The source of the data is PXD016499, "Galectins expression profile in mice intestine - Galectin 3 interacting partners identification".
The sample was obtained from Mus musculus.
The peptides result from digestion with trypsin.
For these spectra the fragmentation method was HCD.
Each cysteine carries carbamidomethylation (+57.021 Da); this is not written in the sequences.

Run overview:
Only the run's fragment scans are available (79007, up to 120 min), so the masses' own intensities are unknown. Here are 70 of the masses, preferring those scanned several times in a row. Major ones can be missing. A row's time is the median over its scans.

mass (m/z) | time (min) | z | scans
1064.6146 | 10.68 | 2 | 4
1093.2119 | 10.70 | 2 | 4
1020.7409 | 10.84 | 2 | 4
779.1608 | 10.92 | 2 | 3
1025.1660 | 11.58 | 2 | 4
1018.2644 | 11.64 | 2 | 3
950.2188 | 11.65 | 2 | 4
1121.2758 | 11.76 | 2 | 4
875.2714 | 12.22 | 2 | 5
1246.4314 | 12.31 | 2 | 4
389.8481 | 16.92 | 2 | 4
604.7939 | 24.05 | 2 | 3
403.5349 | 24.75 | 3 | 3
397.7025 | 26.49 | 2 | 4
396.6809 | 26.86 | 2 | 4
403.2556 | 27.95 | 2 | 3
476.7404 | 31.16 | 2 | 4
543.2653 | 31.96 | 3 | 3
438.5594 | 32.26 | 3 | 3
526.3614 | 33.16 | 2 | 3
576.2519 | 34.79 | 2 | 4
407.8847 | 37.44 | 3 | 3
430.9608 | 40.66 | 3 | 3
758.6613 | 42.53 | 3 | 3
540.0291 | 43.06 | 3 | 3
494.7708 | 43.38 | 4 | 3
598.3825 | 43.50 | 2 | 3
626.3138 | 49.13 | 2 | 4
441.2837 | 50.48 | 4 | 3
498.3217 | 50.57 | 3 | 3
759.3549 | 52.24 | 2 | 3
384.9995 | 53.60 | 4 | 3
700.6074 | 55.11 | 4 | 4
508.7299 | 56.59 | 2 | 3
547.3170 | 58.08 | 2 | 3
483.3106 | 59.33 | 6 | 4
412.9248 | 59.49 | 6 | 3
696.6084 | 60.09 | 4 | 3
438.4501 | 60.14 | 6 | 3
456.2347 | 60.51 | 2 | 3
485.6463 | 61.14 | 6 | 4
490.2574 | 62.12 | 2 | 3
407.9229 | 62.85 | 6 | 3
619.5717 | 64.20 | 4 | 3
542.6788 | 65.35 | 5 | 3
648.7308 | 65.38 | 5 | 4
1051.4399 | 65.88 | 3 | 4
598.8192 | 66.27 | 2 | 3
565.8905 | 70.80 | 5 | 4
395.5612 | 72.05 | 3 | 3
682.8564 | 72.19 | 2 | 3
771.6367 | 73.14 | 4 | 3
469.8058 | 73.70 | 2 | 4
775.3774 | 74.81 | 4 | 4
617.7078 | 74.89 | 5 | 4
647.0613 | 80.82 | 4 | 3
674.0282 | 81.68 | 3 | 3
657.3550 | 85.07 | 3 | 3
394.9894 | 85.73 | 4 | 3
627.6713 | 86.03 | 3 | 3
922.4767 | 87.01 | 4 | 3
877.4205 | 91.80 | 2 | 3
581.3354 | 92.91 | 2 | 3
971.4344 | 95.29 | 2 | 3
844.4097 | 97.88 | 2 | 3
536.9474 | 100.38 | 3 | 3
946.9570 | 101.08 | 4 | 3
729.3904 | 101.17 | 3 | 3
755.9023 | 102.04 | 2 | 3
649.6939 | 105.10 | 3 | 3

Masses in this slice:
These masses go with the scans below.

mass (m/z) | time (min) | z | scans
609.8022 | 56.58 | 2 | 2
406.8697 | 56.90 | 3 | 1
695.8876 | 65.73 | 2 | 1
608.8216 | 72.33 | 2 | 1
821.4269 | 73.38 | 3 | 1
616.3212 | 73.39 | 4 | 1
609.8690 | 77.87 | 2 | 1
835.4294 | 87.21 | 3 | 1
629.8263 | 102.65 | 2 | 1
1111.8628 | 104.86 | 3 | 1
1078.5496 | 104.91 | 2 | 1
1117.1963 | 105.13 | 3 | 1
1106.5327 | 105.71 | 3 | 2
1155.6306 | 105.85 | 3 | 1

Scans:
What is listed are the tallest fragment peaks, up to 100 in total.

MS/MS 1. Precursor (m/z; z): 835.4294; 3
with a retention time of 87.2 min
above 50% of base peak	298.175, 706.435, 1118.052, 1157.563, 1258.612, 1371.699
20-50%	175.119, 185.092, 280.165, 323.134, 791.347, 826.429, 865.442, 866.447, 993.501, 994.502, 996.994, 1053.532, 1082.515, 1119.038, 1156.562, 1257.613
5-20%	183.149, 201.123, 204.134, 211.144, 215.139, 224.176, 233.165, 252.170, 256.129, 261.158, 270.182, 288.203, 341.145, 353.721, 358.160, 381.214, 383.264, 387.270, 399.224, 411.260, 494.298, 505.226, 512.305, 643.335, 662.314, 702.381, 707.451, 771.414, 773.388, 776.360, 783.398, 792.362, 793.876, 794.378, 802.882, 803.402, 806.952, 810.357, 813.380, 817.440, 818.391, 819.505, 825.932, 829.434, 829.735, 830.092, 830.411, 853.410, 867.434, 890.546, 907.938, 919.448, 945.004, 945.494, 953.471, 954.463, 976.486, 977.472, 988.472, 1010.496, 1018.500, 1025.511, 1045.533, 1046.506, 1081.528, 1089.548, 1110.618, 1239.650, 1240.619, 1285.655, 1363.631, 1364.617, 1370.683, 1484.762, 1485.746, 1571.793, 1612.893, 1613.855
Leading candidate: [Acetyl]-VKEISSLTQLSEEVKESAEEAR (favoured); VK[Acetyl]EISSLTQLSEEVKESAEEAR (outside chance)
Matched peaks (first sequence): y1 +R (175.119) | y6 (662.314) | y7 +E (791.347) | y8 +K (919.448) | y9 +V (1018.500) | y12 +SEE (1363.631) | y14^2 +QL (802.882) | y15^2 +T (853.410) | y17^2 +SL (953.471) | y18^2 +S (996.994) | y19^2 +I (1053.532) | y20^2 +E (1118.052) | b2 +[Acetyl]-VK (270.182) | b3 +E (399.224) | b4 +I (512.305) | y14-H2O^2 (793.876) | y14-NH3^2 (794.378) | y18-NH3^2 (988.472) | b2-H2O (252.170) | b3-H2O (381.214) | b4-H2O (494.298) | b21-H2O^2 (1156.562) | precursor-H2O^3 (829.434) | int(EEV) (358.160)

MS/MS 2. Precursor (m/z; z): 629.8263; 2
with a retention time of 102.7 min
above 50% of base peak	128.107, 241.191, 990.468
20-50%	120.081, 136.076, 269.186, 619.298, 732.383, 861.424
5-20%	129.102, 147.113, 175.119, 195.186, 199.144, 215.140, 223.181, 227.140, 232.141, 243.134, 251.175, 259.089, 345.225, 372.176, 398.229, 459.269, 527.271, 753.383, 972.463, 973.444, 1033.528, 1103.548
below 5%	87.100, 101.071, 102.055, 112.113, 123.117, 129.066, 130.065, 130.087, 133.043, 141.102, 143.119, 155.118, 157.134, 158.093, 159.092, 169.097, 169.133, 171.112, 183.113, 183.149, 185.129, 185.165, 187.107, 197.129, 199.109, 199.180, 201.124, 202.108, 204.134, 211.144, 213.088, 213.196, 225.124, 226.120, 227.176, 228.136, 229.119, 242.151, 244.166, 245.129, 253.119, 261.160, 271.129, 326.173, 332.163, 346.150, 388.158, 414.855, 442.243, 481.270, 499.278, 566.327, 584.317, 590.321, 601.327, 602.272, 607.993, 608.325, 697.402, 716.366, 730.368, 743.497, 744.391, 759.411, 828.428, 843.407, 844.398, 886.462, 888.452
Leading candidate: [Acetyl]-LLEEICNLGR (probable)
Matched peaks: y1 +R (175.119) | y2 +G (232.141) | y3 +L (345.225) | y4 +N (459.269) | y5 +C (619.298) | y6 +I (732.383) | y7 +E (861.424) | y8 +E (990.468) | y9 +L (1103.548) | b2 +[Acetyl]-LL (269.186) | b3 +E (398.229) | b4 +E (527.271) | y1-NH3 (158.093) | y4-NH3 (442.243) | y5-NH3 (602.272) | y7-H2O (843.407) | y7-NH3 (844.398) | y8-H2O (972.463) | y8-NH3 (973.444) | b2-H2O (251.175) | a1 (128.107) | a2 (241.191) | a4 (499.278) | int(LG-CO) (143.119) | int(LG) (171.112) | int(LE-CO) (215.140) | int(LE-H2O) (225.124) | int(NL) (228.136) | int(LE) (243.134) | int(LEE) (372.176) | E immonium (102.055) | C(cam) immonium (133.043)

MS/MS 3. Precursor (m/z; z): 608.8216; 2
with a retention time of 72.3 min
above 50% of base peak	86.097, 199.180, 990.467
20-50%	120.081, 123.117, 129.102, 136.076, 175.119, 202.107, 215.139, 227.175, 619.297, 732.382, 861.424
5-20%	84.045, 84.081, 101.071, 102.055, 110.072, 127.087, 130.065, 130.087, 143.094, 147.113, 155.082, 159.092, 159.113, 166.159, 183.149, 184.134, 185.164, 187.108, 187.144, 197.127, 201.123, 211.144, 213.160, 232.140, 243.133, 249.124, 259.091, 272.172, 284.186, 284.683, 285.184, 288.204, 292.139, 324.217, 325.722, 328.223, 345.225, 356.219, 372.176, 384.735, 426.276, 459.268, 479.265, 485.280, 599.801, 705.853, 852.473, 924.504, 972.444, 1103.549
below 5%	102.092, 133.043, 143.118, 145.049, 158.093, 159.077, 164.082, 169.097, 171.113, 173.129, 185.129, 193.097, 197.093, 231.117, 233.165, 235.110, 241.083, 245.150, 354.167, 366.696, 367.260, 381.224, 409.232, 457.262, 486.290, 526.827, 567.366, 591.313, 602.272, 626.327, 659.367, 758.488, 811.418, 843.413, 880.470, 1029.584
Compared with scan 2, this peptide measures about 42.01 Da lighter. The peaks in common include that scan's y2, y3, y4, y5, y6, y7, y8 and y9. Moved by the same mass: scan 2's b2 to 227.175, b3 to 356.219.
Leading candidate: LLEEICNLGR (secure)
Matched peaks: y1 +R (175.119) | y2 +G (232.140) | y3 +L (345.225) | y4 +N (459.268) | y5 +C (619.297) | y6 +I (732.382) | y6^2 (366.696) | y7 +E (861.424) | y8 +E (990.467) | y9 +L (1103.549) | b2 +LL (227.175) | b3 +E (356.219) | y1-NH3 (158.093) | y5-NH3 (602.272) | y7-H2O (843.413) | a2 (199.180) | a3 (328.223) | int(LG-CO) (143.118) | int(LG) (171.113) | int(LE-CO) (215.139) | int(EE-H2O) (241.083) | int(LE) (243.133) | int(EE) (259.091) | int(LEE-H2O) (354.167) | int(LEE) (372.176) | E-H2O immonium (84.045) | L/I immonium (86.097) | E immonium (102.055) | C(cam) immonium (133.043)

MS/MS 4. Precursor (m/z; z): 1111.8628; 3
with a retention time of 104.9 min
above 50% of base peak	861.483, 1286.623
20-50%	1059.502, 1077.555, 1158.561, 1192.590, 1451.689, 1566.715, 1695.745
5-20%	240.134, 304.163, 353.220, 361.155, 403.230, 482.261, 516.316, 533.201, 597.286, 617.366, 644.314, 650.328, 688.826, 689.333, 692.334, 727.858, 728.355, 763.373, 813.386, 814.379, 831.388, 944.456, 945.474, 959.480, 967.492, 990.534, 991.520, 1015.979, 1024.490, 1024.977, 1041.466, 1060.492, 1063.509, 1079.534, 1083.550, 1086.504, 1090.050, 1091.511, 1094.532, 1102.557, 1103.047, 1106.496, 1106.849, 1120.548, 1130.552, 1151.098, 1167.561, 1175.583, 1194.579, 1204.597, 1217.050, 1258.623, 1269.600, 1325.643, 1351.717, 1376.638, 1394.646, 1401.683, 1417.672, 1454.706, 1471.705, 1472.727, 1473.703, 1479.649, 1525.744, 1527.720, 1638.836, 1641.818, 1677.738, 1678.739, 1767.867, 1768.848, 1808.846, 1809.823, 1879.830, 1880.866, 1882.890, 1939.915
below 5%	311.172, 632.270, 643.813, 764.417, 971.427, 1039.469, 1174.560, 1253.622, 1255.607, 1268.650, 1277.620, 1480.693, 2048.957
Leading candidate: TVCIYGHLDVQPAALEDGW[Oxidation]DSEPFTLVER (favoured)
Matched peaks: y2 +ER (304.163) | y3 +V (403.230) | y4 +L (516.316) | y5 +T (617.366) | y6 +F (764.417) | y7 +P (861.483) | y8 +E (990.534) | y9 +S (1077.555) | y10 +D (1192.590) | y11 +W[Oxidation] (1394.646) | y12 +G (1451.689) | y13 +D (1566.715) | y14 +E (1695.745) | y15 +L (1808.846) | y18^2 +PAA (1024.490) | b3 +TVC (361.155) | b7 (831.388) | b8 +L (944.456) | b9 +D (1059.502) | b10 +V (1158.561) | b11 +Q (1286.623) | b11^2 (643.813) | b12^2 +P (692.334) | b13 +A (1454.706) | b13^2 (727.858) | b14 +A (1525.744) | b14^2 (763.373) | b15 +L (1638.836) | b16 +E (1767.867) | b17 +D (1882.890) | b18 +G (1939.915) | y10-H2O (1174.560) | y11-H2O (1376.638) | y11-H2O^2 (688.826) | y11-NH3^2 (689.333) | y14-H2O (1677.738) | y14-NH3 (1678.739) | y18-NH3^2 (1015.979) | b7-H2O (813.386) | b9-H2O (1041.466) | b11-NH3 (1269.600) | a11 (1258.623) | int(PAA) (240.134) | int(PAAL) (353.220) | int(PAALE) (482.261) | int(PAALED) (597.286) | b11^2+i (644.314) | b13^2+i (728.355)

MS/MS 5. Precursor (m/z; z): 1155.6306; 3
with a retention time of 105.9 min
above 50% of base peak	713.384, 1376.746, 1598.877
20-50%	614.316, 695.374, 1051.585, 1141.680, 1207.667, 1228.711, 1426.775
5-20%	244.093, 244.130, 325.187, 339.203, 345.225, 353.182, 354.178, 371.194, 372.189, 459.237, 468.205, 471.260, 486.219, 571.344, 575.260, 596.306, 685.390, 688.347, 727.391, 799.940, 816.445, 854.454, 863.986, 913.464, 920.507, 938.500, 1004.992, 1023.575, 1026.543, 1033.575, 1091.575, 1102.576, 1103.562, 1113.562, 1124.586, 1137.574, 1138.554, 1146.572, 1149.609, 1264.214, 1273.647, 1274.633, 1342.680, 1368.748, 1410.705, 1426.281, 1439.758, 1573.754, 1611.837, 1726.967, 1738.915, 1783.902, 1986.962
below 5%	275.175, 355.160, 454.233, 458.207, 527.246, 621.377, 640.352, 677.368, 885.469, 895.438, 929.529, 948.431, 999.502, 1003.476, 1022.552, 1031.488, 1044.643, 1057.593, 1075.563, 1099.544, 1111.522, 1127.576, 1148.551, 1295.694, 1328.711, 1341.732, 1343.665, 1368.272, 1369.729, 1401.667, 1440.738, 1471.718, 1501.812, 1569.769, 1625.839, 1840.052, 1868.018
Leading candidate: ELQDKVPQLPGFSWIKPCLSPPNIVYIGLR (secure)
Matched peaks: y3 +GLR (345.225) | y5 +YI (621.377) | y10 (1141.680) | y10^2 (571.344) | y11 +S (1228.711) | y13 +CL (1501.812) | y14 +P (1598.877) | y14^2 (799.940) | y15 +K (1726.967) | y15^2 (863.986) | y16 +I (1840.052) | y21^2 (1207.667) | y22^2 +L (1264.214) | y24^2 +PQ (1376.746) | y25^2 +V (1426.281) | b3 +ELQ (371.194) | b4 +D (486.219) | b5 +K (614.316) | b6 +V (713.384) | b8 +PQ (938.500) | b9 +L (1051.585) | b13 (1439.758) | b14 +W (1625.839) | b15 +I (1738.915) | b3-H2O (353.182) | b4-H2O (468.205) | b5-H2O (596.306) | b6-H2O (695.374) | b9-H2O (1033.575) | a6 (685.390) | precursor-H2O^3 (1149.609) | int(QD) (244.093) | int(DK) (244.130) | int(VPQ) (325.187) | int(PQL) (339.203) | int(QDK) (372.189) | int(PCLS) (458.207) | int(QDKV) (471.260) | int(PGFSW) (575.260) | int(PGFSWI) (688.347) | y25^2+i (1426.775)

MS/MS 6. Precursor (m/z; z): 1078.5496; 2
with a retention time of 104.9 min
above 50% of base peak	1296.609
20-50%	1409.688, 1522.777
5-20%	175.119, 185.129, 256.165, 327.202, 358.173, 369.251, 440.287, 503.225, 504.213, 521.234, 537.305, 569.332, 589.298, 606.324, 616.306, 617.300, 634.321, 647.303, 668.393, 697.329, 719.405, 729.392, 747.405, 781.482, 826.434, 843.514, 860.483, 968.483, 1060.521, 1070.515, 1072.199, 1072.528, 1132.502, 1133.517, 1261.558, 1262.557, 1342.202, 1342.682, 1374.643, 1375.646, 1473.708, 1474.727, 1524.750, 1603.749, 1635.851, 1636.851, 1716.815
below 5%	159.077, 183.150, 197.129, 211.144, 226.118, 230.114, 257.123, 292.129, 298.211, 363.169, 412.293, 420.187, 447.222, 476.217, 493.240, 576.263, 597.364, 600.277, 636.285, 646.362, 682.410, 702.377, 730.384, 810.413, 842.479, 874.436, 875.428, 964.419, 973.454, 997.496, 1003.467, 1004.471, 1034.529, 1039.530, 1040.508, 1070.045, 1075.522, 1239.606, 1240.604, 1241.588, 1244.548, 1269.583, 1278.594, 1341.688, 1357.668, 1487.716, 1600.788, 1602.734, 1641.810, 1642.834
Leading candidate: TGAQYILLPCASALCGFSVK (secure)
Matched peaks: y5 (537.305) | y6 +C (697.329) | y7 +L (810.413) | y9 +SA (968.483) | y10 +A (1039.530) | y11^2 +C (600.277) | y12 +P (1296.609) | y13 +L (1409.688) | y14 +L (1522.777) | y15 +I (1635.851) | b2 +TG (159.077) | b3 +A (230.114) | b4 +Q (358.173) | b5 +Y (521.234) | b6 +I (634.321) | b7 +L (747.405) | b8 +L (860.483) | y12-H2O (1278.594) | b5-H2O (503.225) | b5-NH3 (504.213) | b6-H2O (616.306) | b6-NH3 (617.300) | b7-H2O (729.392) | b7-NH3 (730.384) | b8-H2O (842.479) | b15-NH3 (1602.734) | a5 (493.240) | a6 (606.324) | a7 (719.405) | precursor-NH3^2 (1070.045) | int(LP-CO) (183.150) | int(AL) (185.129) | int(LP) (211.144) | int(GAQ) (257.123) | int(QY) (292.129) | int(AQY) (363.169) | int(GAQY) (420.187) | y15+i (1636.851)

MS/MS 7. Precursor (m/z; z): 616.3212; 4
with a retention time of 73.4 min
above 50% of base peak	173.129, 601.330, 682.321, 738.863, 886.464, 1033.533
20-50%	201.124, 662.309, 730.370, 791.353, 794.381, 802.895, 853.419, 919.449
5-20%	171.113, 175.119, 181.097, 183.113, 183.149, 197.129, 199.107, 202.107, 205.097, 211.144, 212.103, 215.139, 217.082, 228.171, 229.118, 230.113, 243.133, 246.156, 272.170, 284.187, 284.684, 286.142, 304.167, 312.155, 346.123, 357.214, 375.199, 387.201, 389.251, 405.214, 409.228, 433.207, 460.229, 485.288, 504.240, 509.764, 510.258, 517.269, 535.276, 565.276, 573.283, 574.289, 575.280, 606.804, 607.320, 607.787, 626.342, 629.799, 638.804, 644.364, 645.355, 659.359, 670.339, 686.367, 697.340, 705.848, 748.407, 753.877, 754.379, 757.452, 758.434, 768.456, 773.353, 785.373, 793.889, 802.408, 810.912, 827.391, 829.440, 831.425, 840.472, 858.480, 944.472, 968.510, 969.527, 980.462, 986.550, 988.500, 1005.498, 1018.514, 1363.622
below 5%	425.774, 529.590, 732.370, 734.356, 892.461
Leading candidate: VKEISSLTQLSEEVKESAEEAR (secure)
Matched peaks: y1 +R (175.119) | y2 +A (246.156) | y3 +E (375.199) | y4 +E (504.240) | y5 +A (575.280) | y6 +S (662.309) | y7 +E (791.353) | y8 +K (919.449) | y8^2 (460.229) | y9 +V (1018.514) | y9^2 (509.764) | y10^2 +E (574.289) | y11^2 +E (638.804) | y12 +S (1363.622) | y12^2 (682.321) | y13^2 +L (738.863) | y14^2 +Q (802.895) | y15^2 +T (853.419) | b2 +VK (228.171) | b3 +E (357.214) | b6 +ISS (644.364) | b7 +L (757.452) | b8 +T (858.480) | b9 +Q (986.550) | y7-H2O (773.353) | y10-H2O^2 (565.276) | y11-H2O^2 (629.799) | y14-H2O^2 (793.889) | y14-NH3^2 (794.381) | y17-H2O^2 (944.472) | b2-NH3 (211.144) | b6-H2O (626.342) | b8-H2O (840.472) | b9-NH3 (969.527) | b16-NH3^2 (892.461) | int(IS-CO) (173.129) | int(IS-H2O) (183.113) | int(LT-H2O) (197.129) | int(IS) (201.124) | int(TQ-H2O) (212.103) | int(LT) (215.139) | int(SE) (217.082) | int(EV) (229.118) | int(TQ) (230.113) | int(EI) (243.133) | int(SEE) (346.123)

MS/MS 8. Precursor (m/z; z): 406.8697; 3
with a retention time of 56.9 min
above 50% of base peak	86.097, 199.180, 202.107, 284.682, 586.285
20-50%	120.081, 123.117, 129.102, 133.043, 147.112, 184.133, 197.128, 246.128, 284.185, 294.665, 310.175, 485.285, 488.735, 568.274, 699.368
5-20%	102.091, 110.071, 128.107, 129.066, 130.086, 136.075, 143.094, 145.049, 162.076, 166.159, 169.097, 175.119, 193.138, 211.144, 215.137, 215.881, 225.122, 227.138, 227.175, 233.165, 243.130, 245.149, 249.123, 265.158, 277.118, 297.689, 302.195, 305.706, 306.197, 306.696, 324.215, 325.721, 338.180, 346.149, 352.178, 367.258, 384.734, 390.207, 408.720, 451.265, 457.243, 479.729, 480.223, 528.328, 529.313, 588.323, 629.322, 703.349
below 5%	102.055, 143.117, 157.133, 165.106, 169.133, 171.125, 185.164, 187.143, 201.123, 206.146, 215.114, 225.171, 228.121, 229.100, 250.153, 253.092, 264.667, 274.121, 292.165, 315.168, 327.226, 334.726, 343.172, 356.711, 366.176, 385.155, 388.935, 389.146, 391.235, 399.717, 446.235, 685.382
Leading candidate: EICLDHLYR (secure)
Matched peaks: y1 +R (175.119) | y2 +Y (338.180) | y3 +L (451.265) | y4 +H (588.323) | y4^2 (294.665) | y5 +D (703.349) | y5^2 (352.178) | y6^2 +L (408.720) | y7^2 +C (488.735) | b2 +EI (243.130) | y5-H2O^2 (343.172) | y6-H2O^2 (399.717) | y7-H2O^2 (479.729) | y7-NH3^2 (480.223) | b2-H2O (225.122) | b3-H2O (385.155) | a1 (102.055) | a2 (215.137) | int(LDH) (366.176) | int(CLD) (389.146) | L/I immonium (86.097) | H immonium (110.071) | C(cam) immonium (133.043) | Y immonium (136.075)

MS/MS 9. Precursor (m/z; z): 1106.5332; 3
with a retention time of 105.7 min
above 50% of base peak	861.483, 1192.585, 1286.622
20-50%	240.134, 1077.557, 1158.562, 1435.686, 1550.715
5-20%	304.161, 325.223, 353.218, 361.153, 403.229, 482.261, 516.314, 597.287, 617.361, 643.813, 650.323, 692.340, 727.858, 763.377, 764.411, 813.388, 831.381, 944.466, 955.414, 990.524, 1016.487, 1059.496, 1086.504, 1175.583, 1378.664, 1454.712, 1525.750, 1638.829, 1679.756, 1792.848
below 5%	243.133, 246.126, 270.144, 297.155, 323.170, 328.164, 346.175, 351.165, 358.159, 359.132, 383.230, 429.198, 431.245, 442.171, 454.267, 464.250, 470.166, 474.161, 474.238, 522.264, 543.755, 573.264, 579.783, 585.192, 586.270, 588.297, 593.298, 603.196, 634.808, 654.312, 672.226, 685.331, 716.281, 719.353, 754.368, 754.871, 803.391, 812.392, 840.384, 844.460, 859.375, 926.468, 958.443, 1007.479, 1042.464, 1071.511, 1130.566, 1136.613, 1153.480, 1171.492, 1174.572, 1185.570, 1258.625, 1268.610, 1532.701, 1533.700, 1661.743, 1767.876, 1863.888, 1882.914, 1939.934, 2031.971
Leading candidate: TVCIYGHLDVQPAALEDGWDSEPFTLVER (secure)
Matched peaks: y2 +ER (304.161) | y3 +V (403.229) | y4 +L (516.314) | y5 +T (617.361) | y7 +PF (861.483) | y7^2 (431.245) | y8 +E (990.524) | y9 +S (1077.557) | y10 +D (1192.585) | y11 +W (1378.664) | y12 +G (1435.686) | y13 +D (1550.715) | y14 +E (1679.756) | y14^2 (840.384) | y15 +L (1792.848) | y16 +A (1863.888) | y18 +PA (2031.971) | y18^2 (1016.487) | b3 +TVC (361.153) | b4 +I (474.238) | b7 +YGH (831.381) | b8 +L (944.466) | b9 +D (1059.496) | b10 +V (1158.562) | b10^2 (579.783) | b11 +Q (1286.622) | b11^2 (643.813) | b12^2 +P (692.340) | b13 +A (1454.712) | b13^2 (727.858) | b14 +A (1525.750) | b14^2 (763.377) | b15 +L (1638.829) | b16 +E (1767.876) | b17 +D (1882.914) | b18 +G (1939.934) | y7-NH3 (844.460) | y10-H2O (1174.572) | y13-H2O (1532.701) | y14-H2O (1661.743) | y18-H2O^2 (1007.479) | y19-H2O^2 (1071.511) | b11-H2O (1268.610) | b11-H2O^2 (634.808) | b14-H2O^2 (754.368) | b14-NH3^2 (754.871) | a7 (803.391) | a10 (1130.566) | a11 (1258.625) | int(PAA) (240.134) | int(LE) (243.133) | int(QPA) (297.155) | int(PFT-H2O) (328.164) | int(PFT) (346.175) | int(PAAL) (353.218) | int(LED) (358.159) | int(DGW) (359.132) | int(ALED) (429.198) | int(DGWD) (474.161) | int(PAALE) (482.261) | int(PAALED) (597.287) | y13-H2O+i (1533.700)

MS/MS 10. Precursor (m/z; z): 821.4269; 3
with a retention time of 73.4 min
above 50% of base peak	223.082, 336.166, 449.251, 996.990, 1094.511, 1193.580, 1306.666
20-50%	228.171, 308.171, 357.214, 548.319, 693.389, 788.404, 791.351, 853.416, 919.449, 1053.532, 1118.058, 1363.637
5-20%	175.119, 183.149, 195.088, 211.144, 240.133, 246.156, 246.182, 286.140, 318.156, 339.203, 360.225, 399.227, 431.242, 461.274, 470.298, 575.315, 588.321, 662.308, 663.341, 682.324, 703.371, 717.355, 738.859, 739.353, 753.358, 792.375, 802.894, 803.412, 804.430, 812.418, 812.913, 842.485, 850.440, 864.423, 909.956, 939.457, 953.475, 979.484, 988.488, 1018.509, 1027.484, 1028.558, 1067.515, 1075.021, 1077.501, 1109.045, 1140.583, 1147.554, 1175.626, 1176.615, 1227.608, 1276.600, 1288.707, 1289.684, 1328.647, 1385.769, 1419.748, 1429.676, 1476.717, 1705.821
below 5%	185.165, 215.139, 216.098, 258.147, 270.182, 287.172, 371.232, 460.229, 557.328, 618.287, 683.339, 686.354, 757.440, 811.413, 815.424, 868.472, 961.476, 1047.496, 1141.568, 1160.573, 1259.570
Same neutral mass as scan 7, in a different charge state and at about the same time. Shared peaks include that scan's y8, y8^2, y9, y12, y12^2, y13^2, y14^2 and y15^2.
Leading candidate: VKEISSLTQLSEEVKESAEEAR (secure)
Matched peaks: y1 +R (175.119) | y2 +A (246.156) | y6 (662.308) | y7 +E (791.351) | y8 +K (919.449) | y8^2 (460.229) | y9 +V (1018.509) | y10 +E (1147.554) | y11 +E (1276.600) | y12 +S (1363.637) | y12^2 (682.324) | y13 +L (1476.717) | y13^2 (738.859) | y14^2 +Q (802.894) | y15 +T (1705.821) | y15^2 (853.416) | y16^2 +L (909.956) | y17^2 +S (953.475) | y18^2 +S (996.990) | y19^2 +I (1053.532) | y20^2 +E (1118.058) | y21^3 +K (788.404) | b2 +VK (228.171) | b3 +E (357.214) | b4 +I (470.298) | b5 +S (557.328) | b7 +SL (757.440) | b20^2 (1109.045) | y11-NH3 (1259.570) | y18-NH3^2 (988.488) | b2-NH3 (211.144) | b3-H2O (339.203) | precursor-H2O^3 (815.424) | int(KEI) (371.232)
Probable co-eluting peptide: GSIPIFWSQRPNLK, 2+, precursor 821.96. Ions: b3 (258.147) | y7 (842.485) | y8 (1028.558) | y9 (1175.626) | y11 (1385.769)

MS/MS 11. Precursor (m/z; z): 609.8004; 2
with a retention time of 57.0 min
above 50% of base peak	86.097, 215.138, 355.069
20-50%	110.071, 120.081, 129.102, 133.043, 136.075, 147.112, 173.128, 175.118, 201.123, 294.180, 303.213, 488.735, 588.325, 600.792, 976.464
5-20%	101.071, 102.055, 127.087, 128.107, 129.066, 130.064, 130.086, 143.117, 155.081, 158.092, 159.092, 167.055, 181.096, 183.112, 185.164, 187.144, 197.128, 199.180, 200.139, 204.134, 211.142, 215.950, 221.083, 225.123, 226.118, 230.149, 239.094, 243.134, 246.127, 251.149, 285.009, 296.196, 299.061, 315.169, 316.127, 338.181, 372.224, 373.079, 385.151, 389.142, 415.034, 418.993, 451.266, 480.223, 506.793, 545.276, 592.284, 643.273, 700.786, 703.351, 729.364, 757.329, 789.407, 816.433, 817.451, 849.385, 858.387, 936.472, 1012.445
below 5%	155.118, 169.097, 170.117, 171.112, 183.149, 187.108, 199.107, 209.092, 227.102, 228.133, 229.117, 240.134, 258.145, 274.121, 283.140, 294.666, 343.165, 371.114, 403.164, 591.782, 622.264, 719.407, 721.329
The same neutral mass as scan 8, at another charge and at about the same time. The peaks in common include that scan's b2, y1, y2, y3, y4, y4^2, y5 and y7^2.
Leading candidate: EICLDHLYR (secure)
Matched peaks: y1 +R (175.118) | y2 +Y (338.181) | y3 +L (451.266) | y4 +H (588.325) | y4^2 (294.666) | y5 +D (703.351) | y6 +L (816.433) | y7 +C (976.464) | y7^2 (488.735) | y8^2 +I (545.276) | b2 +EI (243.134) | b3 +C (403.164) | y1-NH3 (158.092) | y7-NH3^2 (480.223) | b2-H2O (225.123) | b3-H2O (385.151) | a1 (102.055) | a2 (215.138) | precursor-H2O^2 (600.792) | L/I immonium (86.097) | H immonium (110.071) | C(cam) immonium (133.043) | Y immonium (136.075)

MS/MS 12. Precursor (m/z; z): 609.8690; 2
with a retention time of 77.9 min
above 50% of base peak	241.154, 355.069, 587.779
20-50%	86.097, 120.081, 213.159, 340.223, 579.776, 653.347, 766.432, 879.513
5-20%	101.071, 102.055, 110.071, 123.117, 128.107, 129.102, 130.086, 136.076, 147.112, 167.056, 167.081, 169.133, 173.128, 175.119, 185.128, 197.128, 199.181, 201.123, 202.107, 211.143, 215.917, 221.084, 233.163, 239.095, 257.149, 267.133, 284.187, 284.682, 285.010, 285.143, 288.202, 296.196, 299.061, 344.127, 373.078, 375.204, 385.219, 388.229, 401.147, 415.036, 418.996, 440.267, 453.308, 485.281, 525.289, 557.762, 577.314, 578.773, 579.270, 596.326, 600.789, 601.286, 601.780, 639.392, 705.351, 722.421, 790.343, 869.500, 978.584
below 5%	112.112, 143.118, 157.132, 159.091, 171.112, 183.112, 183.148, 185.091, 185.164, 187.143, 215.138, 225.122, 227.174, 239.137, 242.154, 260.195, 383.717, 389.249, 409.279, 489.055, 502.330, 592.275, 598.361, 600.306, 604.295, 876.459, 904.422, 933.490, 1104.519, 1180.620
Leading candidate: [Delta:H(2)C(2)]-TLVLLGAHGVGR (favoured)
Matched peaks: y1 +R (175.119) | y4 +GVG (388.229) | y5 +H (525.289) | y6 +A (596.326) | y7 +G (653.347) | y8 +L (766.432) | y8^2 (383.717) | y9 +L (879.513) | y10 +V (978.584) | b2 +[Delta:H(2)C(2)]-TL (241.154) | b3 +V (340.223) | b4 +L (453.308) | y8-NH3^2 (375.204) | a2 (213.159) | L/I immonium (86.097) | H immonium (110.071)

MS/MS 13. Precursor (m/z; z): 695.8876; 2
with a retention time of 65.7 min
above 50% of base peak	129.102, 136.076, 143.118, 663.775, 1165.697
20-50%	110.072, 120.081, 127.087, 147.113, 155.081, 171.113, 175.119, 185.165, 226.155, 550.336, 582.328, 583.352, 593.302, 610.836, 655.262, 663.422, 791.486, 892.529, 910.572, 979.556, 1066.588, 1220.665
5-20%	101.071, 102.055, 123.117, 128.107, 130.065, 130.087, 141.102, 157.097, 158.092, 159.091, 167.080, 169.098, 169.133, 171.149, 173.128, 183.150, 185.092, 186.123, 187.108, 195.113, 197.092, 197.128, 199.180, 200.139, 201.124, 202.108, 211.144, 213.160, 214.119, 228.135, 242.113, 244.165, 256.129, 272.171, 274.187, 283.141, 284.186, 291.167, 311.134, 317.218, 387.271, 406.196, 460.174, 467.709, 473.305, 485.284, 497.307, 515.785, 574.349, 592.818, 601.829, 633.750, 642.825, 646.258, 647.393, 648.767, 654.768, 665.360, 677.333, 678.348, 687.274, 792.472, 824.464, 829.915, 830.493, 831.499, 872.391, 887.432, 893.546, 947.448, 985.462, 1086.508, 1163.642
Leading candidate: AVGPSSTQLYLVR (secure)
Matched peaks: y1 +R (175.119) | y2 +V (274.187) | y3 +L (387.271) | y4 +Y (550.336) | y5 +L (663.422) | y6 +Q (791.486) | y7 +T (892.529) | y8 +S (979.556) | y9 +S (1066.588) | y10 +P (1163.642) | y10^2 (582.328) | y11 +G (1220.665) | y11^2 (610.836) | b2 +AV (171.113) | b3 +G (228.135) | y1-NH3 (158.092) | y11-H2O^2 (601.829) | a2 (143.118) | a3 (200.139) | int(GPS) (242.113) | Q immonium (101.071) | Y immonium (136.076)

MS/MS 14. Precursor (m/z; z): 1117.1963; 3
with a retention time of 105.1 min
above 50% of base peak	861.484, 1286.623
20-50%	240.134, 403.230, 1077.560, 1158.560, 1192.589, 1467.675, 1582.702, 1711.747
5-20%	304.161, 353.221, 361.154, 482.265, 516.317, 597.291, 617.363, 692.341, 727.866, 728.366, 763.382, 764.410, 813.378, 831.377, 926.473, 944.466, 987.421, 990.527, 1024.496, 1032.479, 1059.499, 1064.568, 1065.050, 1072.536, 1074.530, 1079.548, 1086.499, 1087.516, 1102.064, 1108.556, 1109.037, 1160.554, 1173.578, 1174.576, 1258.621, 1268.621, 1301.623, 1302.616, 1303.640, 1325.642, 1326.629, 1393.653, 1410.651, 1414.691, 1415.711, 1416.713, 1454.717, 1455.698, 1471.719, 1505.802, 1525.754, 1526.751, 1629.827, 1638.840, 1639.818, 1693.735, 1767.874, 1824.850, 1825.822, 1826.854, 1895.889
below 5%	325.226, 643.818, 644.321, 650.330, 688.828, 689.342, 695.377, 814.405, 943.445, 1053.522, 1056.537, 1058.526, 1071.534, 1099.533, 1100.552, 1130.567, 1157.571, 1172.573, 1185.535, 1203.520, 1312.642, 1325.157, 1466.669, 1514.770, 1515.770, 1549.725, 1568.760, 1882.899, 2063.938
Compared with scan 9, this peptide measures about 31.99 Da heavier. The peaks in common include scan 9's y2, y3, y4, y5, y7, y8, y9 and y10. Moved by the same mass: scan 9's y11 to 1410.651, y12 to 1467.675, y13 to 1582.702, y14 to 1711.747, y15 to 1824.850.
Leading candidate: TVCIYGHLDVQPAALEDGW[Dioxidation]DSEPFTLVER (probable)
Matched peaks: y2 +ER (304.161) | y3 +V (403.230) | y4 +L (516.317) | y5 +T (617.363) | y7 +PF (861.484) | y8 +E (990.527) | y9 +S (1077.560) | y10 +D (1192.589) | y11 +W[Dioxidation] (1410.651) | y12 +G (1467.675) | y13 +D (1582.702) | y14 +E (1711.747) | y15 +L (1824.850) | y16 +A (1895.889) | y18 +PA (2063.938) | y18^2 (1032.479) | b3 +TVC (361.154) | b7 (831.377) | b8 +L (944.466) | b9 +D (1059.499) | b10 +V (1158.560) | b11 +Q (1286.623) | b11^2 (643.818) | b12^2 +P (692.341) | b13 +A (1454.717) | b13^2 (727.866) | b14 +A (1525.754) | b14^2 (763.382) | b15 +L (1638.840) | b16 +E (1767.874) | b17 +D (1882.899) | y10-H2O (1174.576) | y14-H2O (1693.735) | y19-H2O^2 (1087.516) | b7-H2O (813.378) | b11-H2O (1268.621) | a10 (1130.567) | a11 (1258.621) | int(PAA) (240.134) | int(PAAL) (353.221) | int(PAALE) (482.265) | int(PAALED) (597.291) | b11^2+i (644.321) | b13^2+i (728.366) | b14+i (1526.751)

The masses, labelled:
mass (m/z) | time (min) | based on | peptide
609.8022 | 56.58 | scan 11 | EICLDHLYR
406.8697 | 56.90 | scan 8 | EICLDHLYR
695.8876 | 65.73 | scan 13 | AVGPSSTQLYLVR
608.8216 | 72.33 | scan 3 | LLEEICNLGR
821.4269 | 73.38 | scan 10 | VKEISSLTQLSEEVKESAEEAR
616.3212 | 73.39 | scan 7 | VKEISSLTQLSEEVKESAEEAR
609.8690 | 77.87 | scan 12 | [Delta:H(2)C(2)]-TLVLLGAHGVGR (uncertain)
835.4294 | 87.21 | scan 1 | [Acetyl]-VKEISSLTQLSEEVKESAEEAR (site uncertain)
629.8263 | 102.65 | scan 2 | [Acetyl]-LLEEICNLGR
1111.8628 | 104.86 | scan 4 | TVCIYGHLDVQPAALEDGW[Oxidation]DSEPFTLVER (uncertain)
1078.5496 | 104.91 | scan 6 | TGAQYILLPCASALCGFSVK
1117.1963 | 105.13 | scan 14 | TVCIYGHLDVQPAALEDGW[Dioxidation]DSEPFTLVER
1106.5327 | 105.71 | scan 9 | TVCIYGHLDVQPAALEDGWDSEPFTLVER
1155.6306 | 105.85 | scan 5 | ELQDKVPQLPGFSWIKPCLSPPNIVYIGLR